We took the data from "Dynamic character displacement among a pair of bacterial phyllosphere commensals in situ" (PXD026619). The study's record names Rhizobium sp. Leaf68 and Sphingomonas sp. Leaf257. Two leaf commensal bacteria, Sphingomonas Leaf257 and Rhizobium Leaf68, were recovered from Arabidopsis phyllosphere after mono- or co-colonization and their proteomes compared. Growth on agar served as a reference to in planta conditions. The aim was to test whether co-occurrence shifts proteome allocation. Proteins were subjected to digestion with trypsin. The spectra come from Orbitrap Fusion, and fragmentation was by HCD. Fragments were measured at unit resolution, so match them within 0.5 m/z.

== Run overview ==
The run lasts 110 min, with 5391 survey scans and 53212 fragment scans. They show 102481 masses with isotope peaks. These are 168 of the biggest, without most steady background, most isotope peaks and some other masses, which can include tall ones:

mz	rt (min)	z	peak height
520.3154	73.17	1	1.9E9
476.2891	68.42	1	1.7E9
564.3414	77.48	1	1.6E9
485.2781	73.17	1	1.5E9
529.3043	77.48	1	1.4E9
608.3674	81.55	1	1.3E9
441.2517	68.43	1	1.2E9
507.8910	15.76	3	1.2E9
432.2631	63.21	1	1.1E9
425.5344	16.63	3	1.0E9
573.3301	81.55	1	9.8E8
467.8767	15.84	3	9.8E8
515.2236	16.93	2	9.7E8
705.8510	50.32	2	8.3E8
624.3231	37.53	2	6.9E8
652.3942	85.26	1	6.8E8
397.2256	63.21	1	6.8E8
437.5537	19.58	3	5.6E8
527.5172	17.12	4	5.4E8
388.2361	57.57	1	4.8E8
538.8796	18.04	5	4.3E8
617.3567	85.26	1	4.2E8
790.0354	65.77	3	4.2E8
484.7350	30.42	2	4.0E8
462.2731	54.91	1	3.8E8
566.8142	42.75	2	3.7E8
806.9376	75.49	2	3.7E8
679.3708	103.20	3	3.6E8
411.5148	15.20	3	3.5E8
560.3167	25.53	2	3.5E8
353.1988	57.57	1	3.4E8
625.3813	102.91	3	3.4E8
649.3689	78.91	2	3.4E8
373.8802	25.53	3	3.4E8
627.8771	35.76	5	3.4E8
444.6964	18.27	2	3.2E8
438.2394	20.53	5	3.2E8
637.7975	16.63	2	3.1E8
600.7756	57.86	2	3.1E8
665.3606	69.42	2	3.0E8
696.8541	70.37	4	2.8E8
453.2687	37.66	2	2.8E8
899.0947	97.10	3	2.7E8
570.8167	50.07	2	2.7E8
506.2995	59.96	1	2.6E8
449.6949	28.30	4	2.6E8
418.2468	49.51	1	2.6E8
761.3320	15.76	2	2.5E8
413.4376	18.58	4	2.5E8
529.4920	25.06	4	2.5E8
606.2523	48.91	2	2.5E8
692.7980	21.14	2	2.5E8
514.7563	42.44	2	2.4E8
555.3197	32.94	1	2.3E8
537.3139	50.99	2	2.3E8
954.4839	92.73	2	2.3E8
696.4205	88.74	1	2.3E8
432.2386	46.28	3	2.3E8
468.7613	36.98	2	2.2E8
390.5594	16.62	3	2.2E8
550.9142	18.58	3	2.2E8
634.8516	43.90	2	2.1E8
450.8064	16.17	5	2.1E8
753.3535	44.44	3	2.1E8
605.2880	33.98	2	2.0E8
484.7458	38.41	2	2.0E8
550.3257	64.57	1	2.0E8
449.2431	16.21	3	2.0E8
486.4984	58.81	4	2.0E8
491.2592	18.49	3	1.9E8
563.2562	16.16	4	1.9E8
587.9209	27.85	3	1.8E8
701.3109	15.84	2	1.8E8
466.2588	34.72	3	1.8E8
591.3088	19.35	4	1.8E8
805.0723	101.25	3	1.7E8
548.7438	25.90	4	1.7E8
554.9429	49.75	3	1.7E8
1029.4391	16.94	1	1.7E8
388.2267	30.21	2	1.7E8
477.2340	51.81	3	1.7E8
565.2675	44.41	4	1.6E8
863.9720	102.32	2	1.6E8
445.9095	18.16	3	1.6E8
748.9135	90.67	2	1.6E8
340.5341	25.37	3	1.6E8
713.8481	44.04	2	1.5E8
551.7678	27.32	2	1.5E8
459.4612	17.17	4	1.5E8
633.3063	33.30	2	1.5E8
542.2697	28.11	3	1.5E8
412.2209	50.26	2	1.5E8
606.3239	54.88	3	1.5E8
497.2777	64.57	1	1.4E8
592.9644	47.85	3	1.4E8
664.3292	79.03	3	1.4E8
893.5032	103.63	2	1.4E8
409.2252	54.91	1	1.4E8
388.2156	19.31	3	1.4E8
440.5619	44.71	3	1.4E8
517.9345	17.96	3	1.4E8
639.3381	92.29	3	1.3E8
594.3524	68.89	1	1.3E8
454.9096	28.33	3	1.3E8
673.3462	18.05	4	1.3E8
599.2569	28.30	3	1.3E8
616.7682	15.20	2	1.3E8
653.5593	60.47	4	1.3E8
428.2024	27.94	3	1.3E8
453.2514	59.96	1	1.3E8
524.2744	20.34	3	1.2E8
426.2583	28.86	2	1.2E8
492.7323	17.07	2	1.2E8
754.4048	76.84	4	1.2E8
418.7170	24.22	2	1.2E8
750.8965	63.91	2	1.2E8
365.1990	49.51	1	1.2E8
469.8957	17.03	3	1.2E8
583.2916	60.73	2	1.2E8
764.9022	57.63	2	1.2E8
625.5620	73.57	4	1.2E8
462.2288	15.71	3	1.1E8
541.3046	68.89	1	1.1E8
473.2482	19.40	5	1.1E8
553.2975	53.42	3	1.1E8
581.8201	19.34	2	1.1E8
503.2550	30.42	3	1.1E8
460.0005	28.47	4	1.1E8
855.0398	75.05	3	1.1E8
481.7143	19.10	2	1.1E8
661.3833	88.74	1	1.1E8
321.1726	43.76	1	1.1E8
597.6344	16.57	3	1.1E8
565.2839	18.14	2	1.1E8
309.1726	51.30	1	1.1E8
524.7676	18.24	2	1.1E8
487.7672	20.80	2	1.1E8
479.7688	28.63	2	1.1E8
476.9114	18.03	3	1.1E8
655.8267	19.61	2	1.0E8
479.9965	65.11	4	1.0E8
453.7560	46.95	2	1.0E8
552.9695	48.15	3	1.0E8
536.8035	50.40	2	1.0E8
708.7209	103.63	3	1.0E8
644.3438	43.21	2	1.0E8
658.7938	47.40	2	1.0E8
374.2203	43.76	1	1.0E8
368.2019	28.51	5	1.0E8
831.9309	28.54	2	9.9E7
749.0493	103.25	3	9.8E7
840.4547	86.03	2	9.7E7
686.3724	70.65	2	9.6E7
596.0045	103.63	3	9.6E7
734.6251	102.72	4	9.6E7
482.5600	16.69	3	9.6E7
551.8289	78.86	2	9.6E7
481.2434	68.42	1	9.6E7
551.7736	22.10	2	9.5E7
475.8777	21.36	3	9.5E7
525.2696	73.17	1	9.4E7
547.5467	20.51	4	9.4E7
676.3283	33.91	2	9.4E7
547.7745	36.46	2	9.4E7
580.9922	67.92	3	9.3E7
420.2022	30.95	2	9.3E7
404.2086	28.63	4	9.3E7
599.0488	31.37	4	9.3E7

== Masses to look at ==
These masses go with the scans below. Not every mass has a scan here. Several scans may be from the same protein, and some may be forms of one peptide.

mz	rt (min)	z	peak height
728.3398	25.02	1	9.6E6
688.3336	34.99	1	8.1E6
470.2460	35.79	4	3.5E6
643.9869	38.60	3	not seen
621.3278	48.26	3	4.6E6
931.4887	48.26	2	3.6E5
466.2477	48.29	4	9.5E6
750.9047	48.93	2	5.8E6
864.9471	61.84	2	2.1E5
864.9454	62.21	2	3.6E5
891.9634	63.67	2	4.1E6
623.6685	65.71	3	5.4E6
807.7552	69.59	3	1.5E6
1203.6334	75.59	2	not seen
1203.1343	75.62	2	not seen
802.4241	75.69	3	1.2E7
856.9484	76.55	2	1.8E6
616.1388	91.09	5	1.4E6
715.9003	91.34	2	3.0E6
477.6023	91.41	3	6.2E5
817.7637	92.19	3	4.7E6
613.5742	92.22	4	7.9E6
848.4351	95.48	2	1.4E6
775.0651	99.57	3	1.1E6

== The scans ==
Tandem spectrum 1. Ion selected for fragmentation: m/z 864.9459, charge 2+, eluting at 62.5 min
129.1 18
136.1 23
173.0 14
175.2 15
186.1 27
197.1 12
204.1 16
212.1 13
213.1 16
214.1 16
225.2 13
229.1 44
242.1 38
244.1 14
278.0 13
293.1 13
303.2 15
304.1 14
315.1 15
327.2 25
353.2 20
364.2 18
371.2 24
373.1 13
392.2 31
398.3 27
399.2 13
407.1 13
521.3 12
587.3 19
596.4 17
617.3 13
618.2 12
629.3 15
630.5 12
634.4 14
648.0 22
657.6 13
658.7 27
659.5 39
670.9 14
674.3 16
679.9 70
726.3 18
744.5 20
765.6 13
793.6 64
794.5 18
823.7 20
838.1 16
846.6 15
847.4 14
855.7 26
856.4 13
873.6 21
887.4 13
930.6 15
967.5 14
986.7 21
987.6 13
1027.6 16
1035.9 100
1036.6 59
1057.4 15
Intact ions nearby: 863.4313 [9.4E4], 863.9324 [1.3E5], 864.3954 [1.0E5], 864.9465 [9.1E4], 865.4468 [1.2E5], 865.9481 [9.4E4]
Peak annotations:
129.1: y1-H2O
186.1: y2-H2O
204.1: y2
214.1: a2
225.2: b2-NH3
242.1: b2
303.2: y3
353.2: b3-H2O
371.2: b3
398.3: y4-H2O
679.9: y13++
726.3: b7-NH3
744.5: y7
873.6: y8
967.5: b9-H2O
986.7: y9
987.6: y9 13C
1057.4: y10
Best match: QLEPGM(ox)AIEAQEIVGK (98%)
Source protein: Uncharacterized protein (NS258_07955, A0A147J9Y5, Sphingomonas sanguinis)

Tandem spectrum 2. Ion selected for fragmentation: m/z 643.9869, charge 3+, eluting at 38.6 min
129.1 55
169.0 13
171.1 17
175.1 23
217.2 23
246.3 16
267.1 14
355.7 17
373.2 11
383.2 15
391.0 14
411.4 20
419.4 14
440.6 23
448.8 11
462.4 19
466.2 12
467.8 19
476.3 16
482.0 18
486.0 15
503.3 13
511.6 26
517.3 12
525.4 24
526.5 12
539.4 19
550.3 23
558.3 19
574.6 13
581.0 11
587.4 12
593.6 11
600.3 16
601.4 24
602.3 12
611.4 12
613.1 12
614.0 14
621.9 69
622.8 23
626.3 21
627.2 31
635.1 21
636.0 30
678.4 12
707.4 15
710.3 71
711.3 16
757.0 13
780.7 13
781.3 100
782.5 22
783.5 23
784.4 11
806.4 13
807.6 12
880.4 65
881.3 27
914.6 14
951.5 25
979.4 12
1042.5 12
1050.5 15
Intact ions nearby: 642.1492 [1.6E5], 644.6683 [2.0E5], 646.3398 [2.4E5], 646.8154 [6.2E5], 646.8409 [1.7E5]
Peak annotations:
175.1: y1
217.2: a2
355.7: y5++
373.2: b3
476.3: b10++
550.3: y4
574.6: y10++
710.3: y5
711.3: y5 13C
781.3: y6
782.5: y6 13C
783.5: b8
784.4: b8 13C
880.4: y7
881.3: y7 13C
951.5: b10
979.4: y8
1050.5: y9 or b11
Best match: MLKPAANGPAVVAC(cam)NTC(cam)R (99%)
Source protein: DUF1636 domain-containing protein (N4G62_15545, A0ABU5LU26, Sphingomonas sanguinis)

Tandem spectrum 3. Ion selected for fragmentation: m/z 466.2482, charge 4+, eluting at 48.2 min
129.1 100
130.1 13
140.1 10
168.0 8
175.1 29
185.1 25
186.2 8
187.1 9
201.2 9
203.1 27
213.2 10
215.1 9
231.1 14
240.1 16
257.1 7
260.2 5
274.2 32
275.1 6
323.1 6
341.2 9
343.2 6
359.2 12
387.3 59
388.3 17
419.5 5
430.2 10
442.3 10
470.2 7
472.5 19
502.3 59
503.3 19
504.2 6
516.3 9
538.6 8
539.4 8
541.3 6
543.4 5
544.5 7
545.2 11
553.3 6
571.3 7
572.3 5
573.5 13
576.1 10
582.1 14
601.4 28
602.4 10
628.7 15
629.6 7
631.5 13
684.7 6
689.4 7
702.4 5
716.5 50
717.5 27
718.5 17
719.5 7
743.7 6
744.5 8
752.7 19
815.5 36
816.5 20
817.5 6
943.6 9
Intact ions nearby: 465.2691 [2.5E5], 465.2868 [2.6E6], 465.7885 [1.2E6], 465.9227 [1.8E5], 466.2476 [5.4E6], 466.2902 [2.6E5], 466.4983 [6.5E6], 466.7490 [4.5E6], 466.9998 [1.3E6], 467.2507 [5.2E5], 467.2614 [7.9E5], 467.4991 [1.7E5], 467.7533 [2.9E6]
Peak annotations:
175.1: y1
203.1: a2
213.2: b2-H2O
231.1: b2
257.1: y2-NH3
274.2: y2
341.2: b3-H2O
387.3: y3
388.3: y3 13C
442.3: b4-H2O
472.5: y8++
502.3: y4
503.3: y4 13C
571.3: b5-H2O
573.5: y10++
601.4: y5
602.4: y5 13C
631.5: b11++
689.4: a6
716.5: y6
752.7: y13++
815.5: y7
943.6: y8
Best match: TEKTEQAMKVDVDLVR (99%)
Source protein: a variant or close relative of Biotin carboxyl carrier protein of acetyl-CoA carboxylase (accB, A0ABU5LSM7, Sphingomonas sanguinis)

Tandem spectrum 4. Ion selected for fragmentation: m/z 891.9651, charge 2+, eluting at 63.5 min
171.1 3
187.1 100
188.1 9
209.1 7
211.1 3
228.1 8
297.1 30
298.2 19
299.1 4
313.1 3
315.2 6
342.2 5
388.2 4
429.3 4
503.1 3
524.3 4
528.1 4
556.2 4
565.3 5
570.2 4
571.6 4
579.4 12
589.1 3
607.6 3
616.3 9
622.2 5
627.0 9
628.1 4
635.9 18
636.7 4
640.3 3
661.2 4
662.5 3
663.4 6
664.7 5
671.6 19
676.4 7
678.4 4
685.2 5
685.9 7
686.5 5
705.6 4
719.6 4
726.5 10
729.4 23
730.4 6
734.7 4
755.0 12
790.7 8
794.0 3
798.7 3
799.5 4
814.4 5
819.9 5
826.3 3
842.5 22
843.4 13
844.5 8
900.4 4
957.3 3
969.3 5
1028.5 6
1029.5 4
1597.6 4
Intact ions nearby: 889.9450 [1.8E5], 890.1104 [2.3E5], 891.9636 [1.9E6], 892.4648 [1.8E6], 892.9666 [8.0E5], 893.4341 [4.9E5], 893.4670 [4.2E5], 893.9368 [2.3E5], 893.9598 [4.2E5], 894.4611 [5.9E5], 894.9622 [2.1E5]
Peak annotations:
187.1: y2
297.1: y3-H2O
315.2: y3
388.2: b3
503.1: b4
570.2: y6
616.3: b5
627.0: b12-H2O++
635.9: b12++
729.4: b6
730.4: b6 13C
814.4: a7
842.5: b7
843.4: b7 13C
1028.5: b9
1029.5: b9 13C
Best match: AC(cam)RDLLLGQ(deam)QGGVVQPA (50%)
Source protein: Uncharacterized protein (NS258_07955, A0A147J9Y5, Sphingomonas sanguinis), if the peptide is right

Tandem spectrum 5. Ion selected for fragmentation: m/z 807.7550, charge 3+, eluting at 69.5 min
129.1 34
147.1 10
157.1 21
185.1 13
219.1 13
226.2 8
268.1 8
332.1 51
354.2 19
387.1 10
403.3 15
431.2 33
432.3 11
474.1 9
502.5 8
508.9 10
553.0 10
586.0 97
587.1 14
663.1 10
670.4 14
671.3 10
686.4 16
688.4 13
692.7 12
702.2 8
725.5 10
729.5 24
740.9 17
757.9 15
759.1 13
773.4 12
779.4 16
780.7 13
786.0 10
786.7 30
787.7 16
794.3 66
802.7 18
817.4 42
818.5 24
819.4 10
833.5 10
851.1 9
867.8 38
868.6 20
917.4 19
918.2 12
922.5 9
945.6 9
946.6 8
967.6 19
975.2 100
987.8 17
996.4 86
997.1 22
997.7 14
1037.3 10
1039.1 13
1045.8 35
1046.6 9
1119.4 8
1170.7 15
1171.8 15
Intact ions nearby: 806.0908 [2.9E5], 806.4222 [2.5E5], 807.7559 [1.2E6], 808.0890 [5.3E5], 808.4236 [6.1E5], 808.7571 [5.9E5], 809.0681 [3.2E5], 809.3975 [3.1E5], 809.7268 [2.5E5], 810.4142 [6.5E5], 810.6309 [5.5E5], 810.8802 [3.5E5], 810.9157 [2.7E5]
Peak annotations:
129.1: y1-H2O
147.1: y1
157.1: a2
185.1: b2
332.1: b3 or y3
431.2: b4 or y4
508.9: y10++
586.0: y12++
670.4: b7-H2O
688.4: b7
729.5: y15++
786.0: y16++
817.4: y8
818.5: y8 13C
867.8: y17++
945.6: y9
967.6: y19++
996.4: y20++ or b20++
1045.8: y21++ or b21++
1119.4: y22++
1170.7: y12
Best match: SPM(ox)VGTVYLSAEPGAKPFAAVGQK (99%)
Source protein: Biotin carboxyl carrier protein of acetyl-CoA carboxylase (accB, A0ABU5LSM7, Sphingomonas sanguinis)

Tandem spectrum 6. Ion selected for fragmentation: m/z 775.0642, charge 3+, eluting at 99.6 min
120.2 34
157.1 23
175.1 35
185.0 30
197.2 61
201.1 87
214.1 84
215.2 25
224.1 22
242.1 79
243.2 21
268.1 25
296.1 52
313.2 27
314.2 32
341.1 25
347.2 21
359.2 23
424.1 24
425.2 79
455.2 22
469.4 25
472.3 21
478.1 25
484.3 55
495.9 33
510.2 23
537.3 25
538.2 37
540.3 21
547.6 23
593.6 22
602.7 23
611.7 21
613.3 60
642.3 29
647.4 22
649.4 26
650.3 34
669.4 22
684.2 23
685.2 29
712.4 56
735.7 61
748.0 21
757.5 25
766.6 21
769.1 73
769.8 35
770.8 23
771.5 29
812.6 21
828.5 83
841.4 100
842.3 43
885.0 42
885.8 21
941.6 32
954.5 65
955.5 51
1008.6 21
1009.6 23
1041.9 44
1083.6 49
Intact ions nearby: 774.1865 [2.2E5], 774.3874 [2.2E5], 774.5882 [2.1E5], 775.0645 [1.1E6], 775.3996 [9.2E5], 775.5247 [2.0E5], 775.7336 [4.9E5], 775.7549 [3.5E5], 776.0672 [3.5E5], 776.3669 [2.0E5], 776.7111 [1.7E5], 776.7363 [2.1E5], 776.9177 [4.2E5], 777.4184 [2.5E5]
Peak annotations:
157.1: y1-H2O or b3++
175.1: y1
224.1: b2-H2O
242.1: b2
313.2: b3
347.2: y3
425.2: b4-NH3
484.3: y4
537.3: b5-H2O
613.3: y5
649.4: y11++
712.4: y6
735.7: y13++
769.1: p-H2O+++
828.5: y15++
841.4: y7
842.3: y7 13C
885.0: y16++
941.6: y17++
954.5: y8
1008.6: b10-H2O or b19-H2O++
1041.9: y19++
1083.6: y9
Best match: QLAELLDATALTEIEVEHGDR (99%)
Source protein: Biotin carboxyl carrier protein of acetyl-CoA carboxylase (accB, A0ABU5LSM7, Sphingomonas sanguinis)

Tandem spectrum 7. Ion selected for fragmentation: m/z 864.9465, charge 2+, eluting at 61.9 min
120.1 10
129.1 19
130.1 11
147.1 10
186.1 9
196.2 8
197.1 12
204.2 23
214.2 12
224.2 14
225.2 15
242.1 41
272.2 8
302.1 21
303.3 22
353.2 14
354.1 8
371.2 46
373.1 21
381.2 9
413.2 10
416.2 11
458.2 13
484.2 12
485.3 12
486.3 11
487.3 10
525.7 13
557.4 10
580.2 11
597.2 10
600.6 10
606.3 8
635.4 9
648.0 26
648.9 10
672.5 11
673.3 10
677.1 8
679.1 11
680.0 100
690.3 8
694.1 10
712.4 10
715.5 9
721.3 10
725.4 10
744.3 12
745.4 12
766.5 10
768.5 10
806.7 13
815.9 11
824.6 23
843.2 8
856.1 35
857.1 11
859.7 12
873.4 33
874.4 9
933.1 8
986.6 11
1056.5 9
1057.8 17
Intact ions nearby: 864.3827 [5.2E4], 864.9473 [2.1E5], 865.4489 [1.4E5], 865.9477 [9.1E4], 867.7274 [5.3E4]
The same precursor as scan 1. The peaks in common include that scan's b3, y2, y3, y7, y8, y9, y10 and y13++.
Peak annotations:
129.1: y1-H2O
147.1: y1
186.1: y2-H2O
204.2: y2
214.2: a2
224.2: b2-H2O
225.2: b2-NH3
242.1: b2
303.3: y3
353.2: b3-H2O
371.2: b3
416.2: y4
672.5: b6
680.0: y13++
725.4: b7-H2O
744.3: y7
856.1: p-H2O++
873.4: y8
874.4: y8 13C
986.6: y9
1056.5: b10
1057.8: y10
Best match: QLEPGM(ox)AIEAQEIVGK (98%)
Source protein: Uncharacterized protein (NS258_07955, A0A147J9Y5, Sphingomonas sanguinis)

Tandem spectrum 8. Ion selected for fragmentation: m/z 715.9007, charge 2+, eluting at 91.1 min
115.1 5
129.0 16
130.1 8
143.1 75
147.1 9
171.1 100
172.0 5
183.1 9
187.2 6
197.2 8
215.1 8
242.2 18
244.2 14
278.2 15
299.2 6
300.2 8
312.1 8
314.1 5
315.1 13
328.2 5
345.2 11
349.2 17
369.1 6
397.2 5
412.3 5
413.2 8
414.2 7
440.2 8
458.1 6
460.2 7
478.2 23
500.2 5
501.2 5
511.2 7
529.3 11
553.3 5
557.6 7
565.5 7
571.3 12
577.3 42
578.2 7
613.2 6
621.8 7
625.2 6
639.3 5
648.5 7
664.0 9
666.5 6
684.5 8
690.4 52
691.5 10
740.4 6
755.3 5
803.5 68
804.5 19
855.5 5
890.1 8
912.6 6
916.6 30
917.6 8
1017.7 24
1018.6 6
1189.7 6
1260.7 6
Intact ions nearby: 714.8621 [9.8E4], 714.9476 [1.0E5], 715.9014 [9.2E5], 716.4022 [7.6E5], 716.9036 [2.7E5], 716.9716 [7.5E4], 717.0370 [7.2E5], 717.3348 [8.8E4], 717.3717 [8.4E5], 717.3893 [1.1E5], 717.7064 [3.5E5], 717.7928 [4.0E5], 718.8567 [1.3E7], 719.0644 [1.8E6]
Peak annotations:
129.0: y1-H2O
143.1: a2
147.1: y1
171.1: b2
242.2: b3
278.2: y2
299.2: b4
349.2: y3
397.2: b5-NH3
414.2: b5
460.2: y4-H2O
478.2: y4
577.3: y5
578.2: y5 13C
666.5: y13++
690.4: y6
691.5: y6 13C
803.5: y7
804.5: y7 13C
916.6: y8
917.6: y8 13C
1017.7: y9
1018.6: y9 13C
1189.7: y11
1260.7: y12
Best match: VAAGDTLLIVEAMK (99%)
Source protein: Biotin carboxyl carrier protein of acetyl-CoA carboxylase (accB, A0ABU5LSM7, Sphingomonas sanguinis)

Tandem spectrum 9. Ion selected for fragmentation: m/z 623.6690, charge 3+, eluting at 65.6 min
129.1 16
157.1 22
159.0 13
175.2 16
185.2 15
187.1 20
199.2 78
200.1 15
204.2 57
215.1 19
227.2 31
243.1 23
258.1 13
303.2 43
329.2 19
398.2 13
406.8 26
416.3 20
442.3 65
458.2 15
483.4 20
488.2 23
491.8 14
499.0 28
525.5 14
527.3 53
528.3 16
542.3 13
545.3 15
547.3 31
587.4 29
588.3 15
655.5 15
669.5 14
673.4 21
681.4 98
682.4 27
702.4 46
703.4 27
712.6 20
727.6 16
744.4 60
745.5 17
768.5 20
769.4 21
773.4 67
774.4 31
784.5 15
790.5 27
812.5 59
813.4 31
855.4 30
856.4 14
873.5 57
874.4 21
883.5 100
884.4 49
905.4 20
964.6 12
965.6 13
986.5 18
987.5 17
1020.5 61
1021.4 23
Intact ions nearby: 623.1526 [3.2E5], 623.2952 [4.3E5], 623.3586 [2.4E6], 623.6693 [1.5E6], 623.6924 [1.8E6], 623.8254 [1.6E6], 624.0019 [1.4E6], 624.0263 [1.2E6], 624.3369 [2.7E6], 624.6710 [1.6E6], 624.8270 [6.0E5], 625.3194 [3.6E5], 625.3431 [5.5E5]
Against scan 7, the neutral mass is about 140.11 Da heavier. The peaks in common include that scan's y2, y3, y4, y7, y8 and y9. Shifted by that mass: that scan's b6 to 812.5 (b7 here).
Peak annotations:
129.1: a1 or y1-H2O
187.1: y2-NH3
204.2: y2
303.2: y3
398.2: b3
406.8: b7++
416.3: y4
442.3: b8++
499.0: b9++
527.3: b4
545.3: y5
673.4: y6
681.4: b6
682.4: b6 13C
727.6: b13++ or y14-H2O++
744.4: y7
745.5: y7 13C
812.5: b7
813.4: b7 13C
855.4: y8-H2O or a8
873.5: y8
874.4: y8 13C
883.5: b8
884.4: b8 13C
986.5: y9
Best match: RQLEPGMAIEAQEIVGK (99%)
Source protein: Uncharacterized protein (NS258_07955, A0A147J9Y5, Sphingomonas sanguinis)

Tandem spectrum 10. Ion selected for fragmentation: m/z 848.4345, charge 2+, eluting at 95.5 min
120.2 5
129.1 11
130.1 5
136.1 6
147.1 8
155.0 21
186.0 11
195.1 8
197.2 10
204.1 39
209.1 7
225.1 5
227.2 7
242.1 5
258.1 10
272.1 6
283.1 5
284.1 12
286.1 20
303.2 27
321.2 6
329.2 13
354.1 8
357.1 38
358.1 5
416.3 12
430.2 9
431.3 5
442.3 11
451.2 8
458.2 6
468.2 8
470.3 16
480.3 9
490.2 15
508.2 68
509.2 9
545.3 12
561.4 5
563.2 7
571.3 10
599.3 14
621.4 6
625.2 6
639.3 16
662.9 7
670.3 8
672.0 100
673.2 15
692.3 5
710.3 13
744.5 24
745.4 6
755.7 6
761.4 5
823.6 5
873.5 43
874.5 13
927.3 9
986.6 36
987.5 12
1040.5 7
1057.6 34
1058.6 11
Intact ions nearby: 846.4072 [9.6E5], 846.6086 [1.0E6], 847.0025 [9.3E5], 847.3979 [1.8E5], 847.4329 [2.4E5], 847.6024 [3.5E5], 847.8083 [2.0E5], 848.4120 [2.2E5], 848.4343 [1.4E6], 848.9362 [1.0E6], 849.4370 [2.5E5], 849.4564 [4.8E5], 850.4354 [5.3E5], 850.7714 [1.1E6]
Compared with scan 1, this peptide measures about 33.02 Da lighter. The peaks in common include scan 1's y2, y3, y7, y8, y9 and y10.
Peak annotations:
129.1: y1-H2O
147.1: y1
186.0: y2-H2O
197.2: a2
204.1: y2
225.1: b2
286.1: y3-NH3
303.2: y3
354.1: b3
416.3: y4
451.2: b4
480.3: a5
490.2: b5-H2O
508.2: b5
509.2: b5 13C
545.3: y5
621.4: b6-H2O
639.3: b6
662.9: y13-H2O++
672.0: y13++
692.3: b7-H2O
710.3: b7
744.5: y7
745.4: y7 13C
823.6: b8
873.5: y8
874.5: y8 13C
986.6: y9
987.5: y9 13C
1040.5: y10-NH3
1057.6: y10
1058.6: y10 13C
Best match: (pyro)-QLEPGMAIEAQEIVGK (99%)
Source protein: Uncharacterized protein (NS258_07955, A0A147J9Y5, Sphingomonas sanguinis)

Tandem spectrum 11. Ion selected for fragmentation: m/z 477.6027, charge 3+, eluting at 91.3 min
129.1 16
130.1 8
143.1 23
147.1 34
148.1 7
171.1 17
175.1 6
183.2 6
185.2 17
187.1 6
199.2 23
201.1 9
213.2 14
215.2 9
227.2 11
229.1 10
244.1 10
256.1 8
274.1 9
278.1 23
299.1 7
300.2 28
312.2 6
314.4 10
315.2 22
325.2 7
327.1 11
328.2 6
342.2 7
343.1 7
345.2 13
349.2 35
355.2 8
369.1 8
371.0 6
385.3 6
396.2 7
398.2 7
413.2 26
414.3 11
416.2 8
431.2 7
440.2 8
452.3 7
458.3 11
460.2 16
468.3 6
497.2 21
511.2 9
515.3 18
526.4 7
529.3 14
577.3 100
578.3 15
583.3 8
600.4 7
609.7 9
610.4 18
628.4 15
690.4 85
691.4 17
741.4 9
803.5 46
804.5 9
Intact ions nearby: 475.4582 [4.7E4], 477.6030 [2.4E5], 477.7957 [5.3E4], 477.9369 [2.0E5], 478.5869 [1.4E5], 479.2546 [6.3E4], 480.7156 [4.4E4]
Same neutral mass as scan 8, at another charge and at about the same time. Recurring here: scan 8's b2, b4, y1, y2, y3, y5, y6 and y7.
Peak annotations:
129.1: y1-H2O
143.1: a2
147.1: y1
171.1: b2
175.1: y3++
278.1: y2
299.1: b4
349.2: y3
396.2: b5-H2O
468.3: b10-H2O++
497.2: b6-H2O
515.3: b6
577.3: y5
578.3: y5 13C
628.4: b7
690.4: y6
691.4: y6 13C
741.4: b8
803.5: y7
804.5: y7 13C
Best match: VAAGDTLLIVEAMK (99%)
Source protein: Biotin carboxyl carrier protein of acetyl-CoA carboxylase (accB, A0ABU5LSM7, Sphingomonas sanguinis)

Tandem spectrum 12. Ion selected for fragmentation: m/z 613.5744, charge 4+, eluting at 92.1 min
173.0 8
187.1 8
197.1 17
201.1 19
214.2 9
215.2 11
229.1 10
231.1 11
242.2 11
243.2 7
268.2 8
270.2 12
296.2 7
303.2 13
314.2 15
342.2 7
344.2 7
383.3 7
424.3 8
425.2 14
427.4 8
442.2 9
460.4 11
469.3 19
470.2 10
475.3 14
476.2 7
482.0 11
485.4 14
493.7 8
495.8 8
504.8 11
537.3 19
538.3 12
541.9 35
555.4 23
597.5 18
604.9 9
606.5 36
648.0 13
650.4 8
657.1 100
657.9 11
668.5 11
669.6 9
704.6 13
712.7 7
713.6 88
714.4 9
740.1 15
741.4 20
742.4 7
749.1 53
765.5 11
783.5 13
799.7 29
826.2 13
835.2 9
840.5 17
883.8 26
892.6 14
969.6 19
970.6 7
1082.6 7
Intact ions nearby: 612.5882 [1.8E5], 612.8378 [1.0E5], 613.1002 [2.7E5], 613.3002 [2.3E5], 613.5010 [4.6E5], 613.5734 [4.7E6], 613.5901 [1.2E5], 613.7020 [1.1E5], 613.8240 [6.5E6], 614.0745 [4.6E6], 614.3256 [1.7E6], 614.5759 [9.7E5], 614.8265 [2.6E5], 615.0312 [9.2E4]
Against scan 6, this peptide measures about 128.10 Da heavier. Shared peaks include that scan's b2. Shifted by that mass: scan 6's y1 to 303.2 (y2 here), y3 to 475.3 (y4 here), y5 to 741.4 (y6 here), y6 to 840.5 (y7 here), y7 to 969.6 (y8 here).
Peak annotations:
214.2: a2
242.2: b2
296.2: b3-NH3
303.2: y2
424.3: b4-H2O
425.2: b4-NH3
442.2: b4
475.3: y4
485.4: y8++
537.3: b5-H2O
541.9: y9++
555.4: b5
606.5: y10++
648.0: y11-H2O++
650.4: b6-H2O
657.1: y11++
668.5: b6
713.6: y12++
740.1: y13-H2O++
741.4: y6
742.4: y6 13C
749.1: y13++
765.5: b7-H2O
783.5: b7
799.7: y14++
826.2: y15-H2O++
835.2: y15++
840.5: y7
892.6: y16++
969.6: y8
970.6: y8 13C
1082.6: y9
Best match: QLAELLDATALTEIEVEHGDRK (99%)
Source protein: Biotin carboxyl carrier protein of acetyl-CoA carboxylase (accB, A0ABU5LSM7, Sphingomonas sanguinis)

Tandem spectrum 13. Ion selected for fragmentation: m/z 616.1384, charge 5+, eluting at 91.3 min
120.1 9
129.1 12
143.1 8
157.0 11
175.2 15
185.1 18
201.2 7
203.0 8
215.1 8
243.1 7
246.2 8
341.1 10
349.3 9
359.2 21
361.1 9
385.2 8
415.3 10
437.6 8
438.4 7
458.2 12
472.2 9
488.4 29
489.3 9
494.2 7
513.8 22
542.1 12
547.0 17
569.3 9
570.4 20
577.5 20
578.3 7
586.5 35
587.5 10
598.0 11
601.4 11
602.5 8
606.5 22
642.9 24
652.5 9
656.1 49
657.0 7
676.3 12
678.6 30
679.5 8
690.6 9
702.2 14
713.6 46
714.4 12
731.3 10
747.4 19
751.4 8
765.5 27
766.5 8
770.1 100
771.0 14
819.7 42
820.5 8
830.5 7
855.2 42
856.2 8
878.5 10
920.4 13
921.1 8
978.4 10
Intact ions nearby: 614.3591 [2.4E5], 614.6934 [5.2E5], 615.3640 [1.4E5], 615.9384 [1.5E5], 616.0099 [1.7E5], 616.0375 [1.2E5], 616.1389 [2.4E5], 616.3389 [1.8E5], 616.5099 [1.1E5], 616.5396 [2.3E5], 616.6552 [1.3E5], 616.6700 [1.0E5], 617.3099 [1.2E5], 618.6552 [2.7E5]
Peak annotations:
157.0: y1-H2O
175.2: y1
215.1: y2-NH3
570.4: y6
656.1: y13++
713.6: b11++
770.1: y15++ or b12++
819.7: b13++
Best match: QWWPINMAELRLVQRQISSGIGALPGR (30%)
Source protein: Uncharacterized protein (BMW22_41705, A0A1L3ZQ54, Rhizobium leguminosarum), if the peptide is right

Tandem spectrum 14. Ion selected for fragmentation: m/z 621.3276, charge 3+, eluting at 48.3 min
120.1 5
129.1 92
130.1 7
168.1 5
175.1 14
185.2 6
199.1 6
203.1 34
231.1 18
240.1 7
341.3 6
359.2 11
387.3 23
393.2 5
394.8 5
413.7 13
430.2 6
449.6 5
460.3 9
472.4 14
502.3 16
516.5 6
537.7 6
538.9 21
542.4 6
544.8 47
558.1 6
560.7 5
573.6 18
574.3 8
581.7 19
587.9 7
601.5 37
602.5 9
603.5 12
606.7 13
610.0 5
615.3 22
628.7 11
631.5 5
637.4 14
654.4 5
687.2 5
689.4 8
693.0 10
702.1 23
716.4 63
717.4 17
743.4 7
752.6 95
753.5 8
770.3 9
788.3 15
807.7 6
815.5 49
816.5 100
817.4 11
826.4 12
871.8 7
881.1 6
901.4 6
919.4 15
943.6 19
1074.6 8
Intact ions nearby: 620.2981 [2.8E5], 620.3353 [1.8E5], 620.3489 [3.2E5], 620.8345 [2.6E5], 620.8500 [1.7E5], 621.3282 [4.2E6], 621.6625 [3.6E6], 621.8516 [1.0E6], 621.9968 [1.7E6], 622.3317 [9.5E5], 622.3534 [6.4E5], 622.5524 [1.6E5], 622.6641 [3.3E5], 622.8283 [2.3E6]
The same neutral mass as scan 3, at another charge and at about the same time. The peaks in common include scan 3's y4, y5, y6, y7, y8, y8++, y10++ and y13++.
Peak annotations:
175.1: y1
203.1: a2
231.1: b2
387.3: y3
394.8: b7++
460.3: b4 or b8++
472.4: y8++
502.3: y4
537.7: y9++
544.8: y14+++
573.6: y10++
601.5: y5
602.5: y5 13C
615.3: p-H2O+++
631.5: b11++
637.4: y11++
689.4: a6
693.0: y12-H2O++
702.1: y12++
716.4: y6
743.4: y13-H2O++
752.6: y13++
788.3: b7
815.5: y7
816.5: y14++
881.1: y15++
901.4: b8-H2O
919.4: b8
943.6: y8
1074.6: y9
Best match: TEKTEQAMKVDVDLVR (99%)
Source protein: a variant or close relative of Biotin carboxyl carrier protein of acetyl-CoA carboxylase (accB, A0ABU5LSM7, Sphingomonas sanguinis)

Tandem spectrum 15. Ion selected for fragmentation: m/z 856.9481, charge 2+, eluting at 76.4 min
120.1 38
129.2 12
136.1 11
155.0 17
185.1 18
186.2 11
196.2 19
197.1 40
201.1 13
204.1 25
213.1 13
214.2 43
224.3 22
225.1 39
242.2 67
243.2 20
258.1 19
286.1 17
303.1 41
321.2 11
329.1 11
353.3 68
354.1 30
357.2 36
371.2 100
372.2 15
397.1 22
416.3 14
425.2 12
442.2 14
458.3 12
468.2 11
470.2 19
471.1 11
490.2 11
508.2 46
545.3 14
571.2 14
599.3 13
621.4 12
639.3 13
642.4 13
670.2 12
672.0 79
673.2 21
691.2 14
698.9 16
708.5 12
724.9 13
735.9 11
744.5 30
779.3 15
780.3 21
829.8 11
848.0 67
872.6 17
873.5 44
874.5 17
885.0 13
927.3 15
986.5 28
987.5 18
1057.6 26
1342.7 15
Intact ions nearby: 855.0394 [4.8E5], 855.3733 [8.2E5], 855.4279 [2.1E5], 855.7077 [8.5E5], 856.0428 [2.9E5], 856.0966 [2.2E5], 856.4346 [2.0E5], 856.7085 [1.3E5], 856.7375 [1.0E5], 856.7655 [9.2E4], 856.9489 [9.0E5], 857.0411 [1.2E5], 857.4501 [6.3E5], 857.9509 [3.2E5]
Relative to scan 1, this peptide measures about 16.00 Da lighter. The peaks in common include scan 1's b2, b3, y2, y3, y7, y8, y9 and y10. Moved by the same mass, divided by the ion's charge: scan 1's y13++ to 672.0.
Peak annotations:
129.2: y1-H2O
204.1: y2
214.2: a2
225.1: b2-NH3
242.2: b2
286.1: y3-NH3
303.1: y3
353.3: b3-H2O
371.2: b3
372.2: b3 13C
416.3: y4
468.2: b4
508.2: b5-NH3
545.3: y5
639.3: b6-NH3
672.0: y13++
744.5: y7
848.0: p-H2O++
873.5: y8
874.5: y8 13C
986.5: y9
987.5: y9 13C
1057.6: y10
1342.7: y13
Best match: QLEPGMAIEAQEIVGK (99%)
Source protein: Uncharacterized protein (NS258_07955, A0A147J9Y5, Sphingomonas sanguinis)

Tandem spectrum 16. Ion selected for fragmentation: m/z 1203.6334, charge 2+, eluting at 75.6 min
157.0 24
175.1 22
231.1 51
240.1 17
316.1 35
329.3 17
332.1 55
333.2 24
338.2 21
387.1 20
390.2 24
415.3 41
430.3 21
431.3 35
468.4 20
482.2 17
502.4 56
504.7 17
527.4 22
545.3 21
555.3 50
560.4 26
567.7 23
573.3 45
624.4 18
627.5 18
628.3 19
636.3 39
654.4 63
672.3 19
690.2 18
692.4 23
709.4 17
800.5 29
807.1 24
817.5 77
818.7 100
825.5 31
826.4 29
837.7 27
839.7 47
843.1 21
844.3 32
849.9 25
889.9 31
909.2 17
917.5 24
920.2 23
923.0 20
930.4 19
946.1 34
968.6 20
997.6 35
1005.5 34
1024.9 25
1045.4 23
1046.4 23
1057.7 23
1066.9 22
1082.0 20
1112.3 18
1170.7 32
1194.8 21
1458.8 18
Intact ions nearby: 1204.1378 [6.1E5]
Peak annotations:
157.0: a2
316.1: b3
332.1: y3
387.1: a4
415.3: b4
431.3: y4
502.4: y5
545.3: a6
555.3: b6-H2O or y6-H2O
573.3: y6 or b6
654.4: b7-H2O
672.3: b7
800.5: y8-NH3
817.5: y8
930.4: b9-H2O
1170.7: y12
Best match: SPMVGTVYLSAEPGAKPFAAVGQK selected as M+1 (90%)
Source protein: Biotin carboxyl carrier protein of acetyl-CoA carboxylase (accB, A0ABU5LSM7, Sphingomonas sanguinis)

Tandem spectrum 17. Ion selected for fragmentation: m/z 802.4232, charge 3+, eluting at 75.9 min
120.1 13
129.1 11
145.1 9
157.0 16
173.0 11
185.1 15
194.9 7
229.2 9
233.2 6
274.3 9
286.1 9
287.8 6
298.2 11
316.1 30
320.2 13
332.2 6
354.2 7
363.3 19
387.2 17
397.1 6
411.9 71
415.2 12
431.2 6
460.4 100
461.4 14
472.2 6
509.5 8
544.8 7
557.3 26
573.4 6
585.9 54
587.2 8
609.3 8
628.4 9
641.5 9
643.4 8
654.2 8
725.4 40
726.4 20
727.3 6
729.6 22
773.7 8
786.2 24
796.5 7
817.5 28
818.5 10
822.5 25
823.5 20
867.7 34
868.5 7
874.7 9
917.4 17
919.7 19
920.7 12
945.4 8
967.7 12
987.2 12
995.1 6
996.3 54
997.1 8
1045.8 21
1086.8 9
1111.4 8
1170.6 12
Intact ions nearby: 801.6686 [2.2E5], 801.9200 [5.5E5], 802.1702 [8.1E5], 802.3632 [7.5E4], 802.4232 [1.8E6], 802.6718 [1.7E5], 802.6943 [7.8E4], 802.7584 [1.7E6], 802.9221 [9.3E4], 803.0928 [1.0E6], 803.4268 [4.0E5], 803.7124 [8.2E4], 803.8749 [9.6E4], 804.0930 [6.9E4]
Compared with scan 5, the neutral mass is about 16.00 Da lighter. Recurring here: scan 5's b2, y8, y9, y12, y12++, y15++, y17++ and y19++. Shifted by that mass, divided by the ion's charge: that scan's y22++ to 1111.4.
Peak annotations:
120.1: imm F
129.1: y1-H2O
157.0: a2
185.1: b2
298.2: b3-H2O
316.1: b3
332.2: y3
397.1: b4-H2O
415.2: b4
431.2: y4
472.2: b5
585.9: y12++
609.3: b12-H2O++
641.5: y13-H2O++
729.6: y15++
773.7: y23+++
786.2: y16++ or b16-H2O++
796.5: p-H2O+++
817.5: y8
818.5: y8 13C
867.7: y17++
917.4: y18++ or b18++
945.4: y9
967.7: y19++
987.2: y20-H2O++
996.3: y20++
1045.8: y21++
1111.4: y22++
1170.6: y12
Best match: SPMVGTVYLSAEPGAKPFAAVGQK (99%)
Source protein: Biotin carboxyl carrier protein of acetyl-CoA carboxylase (accB, A0ABU5LSM7, Sphingomonas sanguinis)

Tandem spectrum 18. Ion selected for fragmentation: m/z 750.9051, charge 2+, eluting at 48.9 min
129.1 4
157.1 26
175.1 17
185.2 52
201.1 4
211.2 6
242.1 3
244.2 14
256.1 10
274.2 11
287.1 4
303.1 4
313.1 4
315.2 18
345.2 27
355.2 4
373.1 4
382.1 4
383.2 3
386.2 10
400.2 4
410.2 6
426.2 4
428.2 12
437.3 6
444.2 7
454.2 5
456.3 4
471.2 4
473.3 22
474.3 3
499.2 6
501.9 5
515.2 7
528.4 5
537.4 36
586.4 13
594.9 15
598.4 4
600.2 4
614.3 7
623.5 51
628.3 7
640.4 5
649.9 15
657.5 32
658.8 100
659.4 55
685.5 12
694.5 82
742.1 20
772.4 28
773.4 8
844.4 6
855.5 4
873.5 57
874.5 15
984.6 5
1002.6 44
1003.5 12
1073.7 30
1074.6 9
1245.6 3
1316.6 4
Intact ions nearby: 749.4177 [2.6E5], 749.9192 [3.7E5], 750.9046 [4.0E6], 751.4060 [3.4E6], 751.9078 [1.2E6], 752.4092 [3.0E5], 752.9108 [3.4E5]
Peak annotations: none
Best match: unidentified

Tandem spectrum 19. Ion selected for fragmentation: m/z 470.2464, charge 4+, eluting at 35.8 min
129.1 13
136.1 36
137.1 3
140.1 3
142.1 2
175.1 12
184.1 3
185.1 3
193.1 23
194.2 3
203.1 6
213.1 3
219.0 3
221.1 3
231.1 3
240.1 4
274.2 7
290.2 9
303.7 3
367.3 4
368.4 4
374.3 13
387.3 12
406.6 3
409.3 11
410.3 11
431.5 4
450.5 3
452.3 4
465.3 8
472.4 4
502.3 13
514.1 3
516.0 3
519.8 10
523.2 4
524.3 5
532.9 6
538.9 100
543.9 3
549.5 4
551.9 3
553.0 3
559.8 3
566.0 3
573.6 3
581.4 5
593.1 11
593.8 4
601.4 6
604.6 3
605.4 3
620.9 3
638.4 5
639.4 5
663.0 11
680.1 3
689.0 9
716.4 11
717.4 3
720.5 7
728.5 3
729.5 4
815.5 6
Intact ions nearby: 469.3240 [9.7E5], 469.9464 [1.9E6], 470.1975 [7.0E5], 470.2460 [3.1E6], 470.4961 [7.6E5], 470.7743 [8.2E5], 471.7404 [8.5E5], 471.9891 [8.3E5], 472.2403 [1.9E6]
Relative to scan 3, the neutral mass is about 15.99 Da heavier. The peaks in common include scan 3's y1, y2, y3, y4, y5, y6, y7 and y8++. Moved by the same mass, divided by the ion's charge: scan 3's y10++ to 581.4.
Peak annotations:
175.1: y1
213.1: b2-H2O
231.1: b2
274.2: y2
387.3: y3
472.4: y8++
502.3: y4
581.4: y10++
593.1: y15+++
601.4: y5
689.0: b12++
716.4: y6
815.5: y7
Best match: TEKTEQAM(ox)KVDVDLVR (99%)
Source protein: a variant or close relative of Biotin carboxyl carrier protein of acetyl-CoA carboxylase (accB, A0ABU5LSM7, Sphingomonas sanguinis)

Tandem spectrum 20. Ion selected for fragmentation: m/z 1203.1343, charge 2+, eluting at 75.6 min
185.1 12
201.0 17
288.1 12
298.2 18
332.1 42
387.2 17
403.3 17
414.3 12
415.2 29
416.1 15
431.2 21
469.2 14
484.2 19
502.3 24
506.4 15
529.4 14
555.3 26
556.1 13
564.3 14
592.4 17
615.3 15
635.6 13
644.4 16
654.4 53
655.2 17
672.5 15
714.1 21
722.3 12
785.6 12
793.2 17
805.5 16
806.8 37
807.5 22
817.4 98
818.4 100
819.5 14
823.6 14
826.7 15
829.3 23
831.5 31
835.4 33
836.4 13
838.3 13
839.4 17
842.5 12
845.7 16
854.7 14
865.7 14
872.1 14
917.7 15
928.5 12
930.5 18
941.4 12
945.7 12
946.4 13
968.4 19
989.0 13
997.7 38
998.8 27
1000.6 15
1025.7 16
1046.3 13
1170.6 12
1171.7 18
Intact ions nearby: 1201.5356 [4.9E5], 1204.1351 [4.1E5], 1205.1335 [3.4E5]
The same neutral mass as scan 17, in a different charge state and at about the same time. The peaks in common include scan 17's b2, b4, y3, y4, y8 and y12.
Peak annotations:
185.1: b2
288.1: a3
298.2: b3-H2O
332.1: y3
387.2: a4
415.2: b4
431.2: y4
484.2: y5-H2O
502.3: y5
555.3: b6-H2O or y6-H2O
644.4: a7
654.4: b7-H2O
655.2: b7-H2O 13C
807.5: a8
817.4: y8
835.4: b8
836.4: b8 13C
928.5: y9-NH3
930.5: b9-H2O
1170.6: y12
Best match: SPMVGTVYLSAEPGAKPFAAVGQK (90%)
Source protein: Biotin carboxyl carrier protein of acetyl-CoA carboxylase (accB, A0ABU5LSM7, Sphingomonas sanguinis)

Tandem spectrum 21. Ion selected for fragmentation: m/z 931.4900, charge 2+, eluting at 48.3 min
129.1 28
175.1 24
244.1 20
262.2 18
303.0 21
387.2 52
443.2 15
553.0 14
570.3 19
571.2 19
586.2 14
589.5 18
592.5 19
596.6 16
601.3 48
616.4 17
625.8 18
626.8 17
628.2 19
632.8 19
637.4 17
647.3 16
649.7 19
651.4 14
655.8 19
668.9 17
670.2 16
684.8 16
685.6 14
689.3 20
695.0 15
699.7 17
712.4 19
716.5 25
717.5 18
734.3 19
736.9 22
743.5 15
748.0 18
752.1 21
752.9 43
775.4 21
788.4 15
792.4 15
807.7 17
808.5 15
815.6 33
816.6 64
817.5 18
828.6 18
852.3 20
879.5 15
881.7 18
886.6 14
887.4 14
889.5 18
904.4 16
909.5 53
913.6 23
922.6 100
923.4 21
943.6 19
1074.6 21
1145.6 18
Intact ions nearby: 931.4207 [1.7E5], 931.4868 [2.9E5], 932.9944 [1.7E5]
Same neutral mass as scan 3, in a different charge state and at about the same time. Recurring here: that scan's y1, y3, y5, y6, y7, y8 and y13++.
Peak annotations:
175.1: y1
387.2: y3
443.2: b4-NH3
571.2: b5-H2O
601.3: y5
637.4: y11++
689.3: a6
716.5: y6
752.9: y13++
788.4: b7
815.6: y7
816.6: y14++
922.6: p-H2O++
943.6: y8
1074.6: y9
1145.6: y10
Best match: TEKTEQAMKVDVDLVR (99%)
Source protein: a variant or close relative of Biotin carboxyl carrier protein of acetyl-CoA carboxylase (accB, A0ABU5LSM7, Sphingomonas sanguinis)

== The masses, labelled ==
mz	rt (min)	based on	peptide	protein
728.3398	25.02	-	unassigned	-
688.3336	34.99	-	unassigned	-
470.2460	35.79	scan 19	TEKTEQAM(ox)KVDVDLVR	a variant or close relative of accB
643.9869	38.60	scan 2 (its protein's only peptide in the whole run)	MLKPAANGPAVVAC(cam)NTC(cam)R	DUF1636 domain-containing protein (A0ABU5LU26) (rests on one peptide)
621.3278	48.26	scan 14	TEKTEQAMKVDVDLVR	a variant or close relative of accB
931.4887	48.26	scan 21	TEKTEQAMKVDVDLVR	a variant or close relative of accB
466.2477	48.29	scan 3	TEKTEQAMKVDVDLVR	a variant or close relative of accB
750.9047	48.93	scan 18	unassigned	-
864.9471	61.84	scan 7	QLEPGM(ox)AIEAQEIVGK	Uncharacterized protein (A0A147J9Y5)
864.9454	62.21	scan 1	QLEPGM(ox)AIEAQEIVGK	Uncharacterized protein (A0A147J9Y5)
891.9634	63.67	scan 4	AC(cam)RDLLLGQ(deam)QGGVVQPA (uncertain)	Uncharacterized protein (A0A147J9Y5), if the peptide is right
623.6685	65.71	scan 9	RQLEPGMAIEAQEIVGK	Uncharacterized protein (A0A147J9Y5)
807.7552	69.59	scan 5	SPM(ox)VGTVYLSAEPGAKPFAAVGQK	accB
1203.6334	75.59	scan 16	SPMVGTVYLSAEPGAKPFAAVGQK selected as M+1	accB
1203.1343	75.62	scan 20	SPMVGTVYLSAEPGAKPFAAVGQK	accB
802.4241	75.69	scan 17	SPMVGTVYLSAEPGAKPFAAVGQK	accB
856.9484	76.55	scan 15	QLEPGMAIEAQEIVGK	Uncharacterized protein (A0A147J9Y5)
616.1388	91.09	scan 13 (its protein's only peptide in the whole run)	QWWPINMAELRLVQRQISSGIGALPGR (only a guess)	Uncharacterized protein (A0A1L3ZQ54), if the peptide is right (rests on one peptide)
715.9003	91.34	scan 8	VAAGDTLLIVEAMK	accB
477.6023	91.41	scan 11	VAAGDTLLIVEAMK	accB
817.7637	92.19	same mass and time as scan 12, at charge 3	QLAELLDATALTEIEVEHGDRK	accB
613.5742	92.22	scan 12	QLAELLDATALTEIEVEHGDRK	accB
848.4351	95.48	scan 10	(pyro)-QLEPGMAIEAQEIVGK	Uncharacterized protein (A0A147J9Y5)
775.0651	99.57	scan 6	QLAELLDATALTEIEVEHGDR	accB

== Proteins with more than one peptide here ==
- Scans 1, 7, 9, 10 and 15: 2 peptides of Uncharacterized protein (NS258_07955, A0A147J9Y5, Sphingomonas sanguinis). These scans cover residues 62-78 of its 180 residues. Scan 4 may belong here too.
- Scans 3, 5, 6, 8, 11, 12, 14, 16, 17, 19, 20 and 21: 5 peptides of Biotin carboxyl carrier protein of acetyl-CoA carboxylase (accB, A0ABU5LSM7, Sphingomonas sanguinis) or of its close relatives.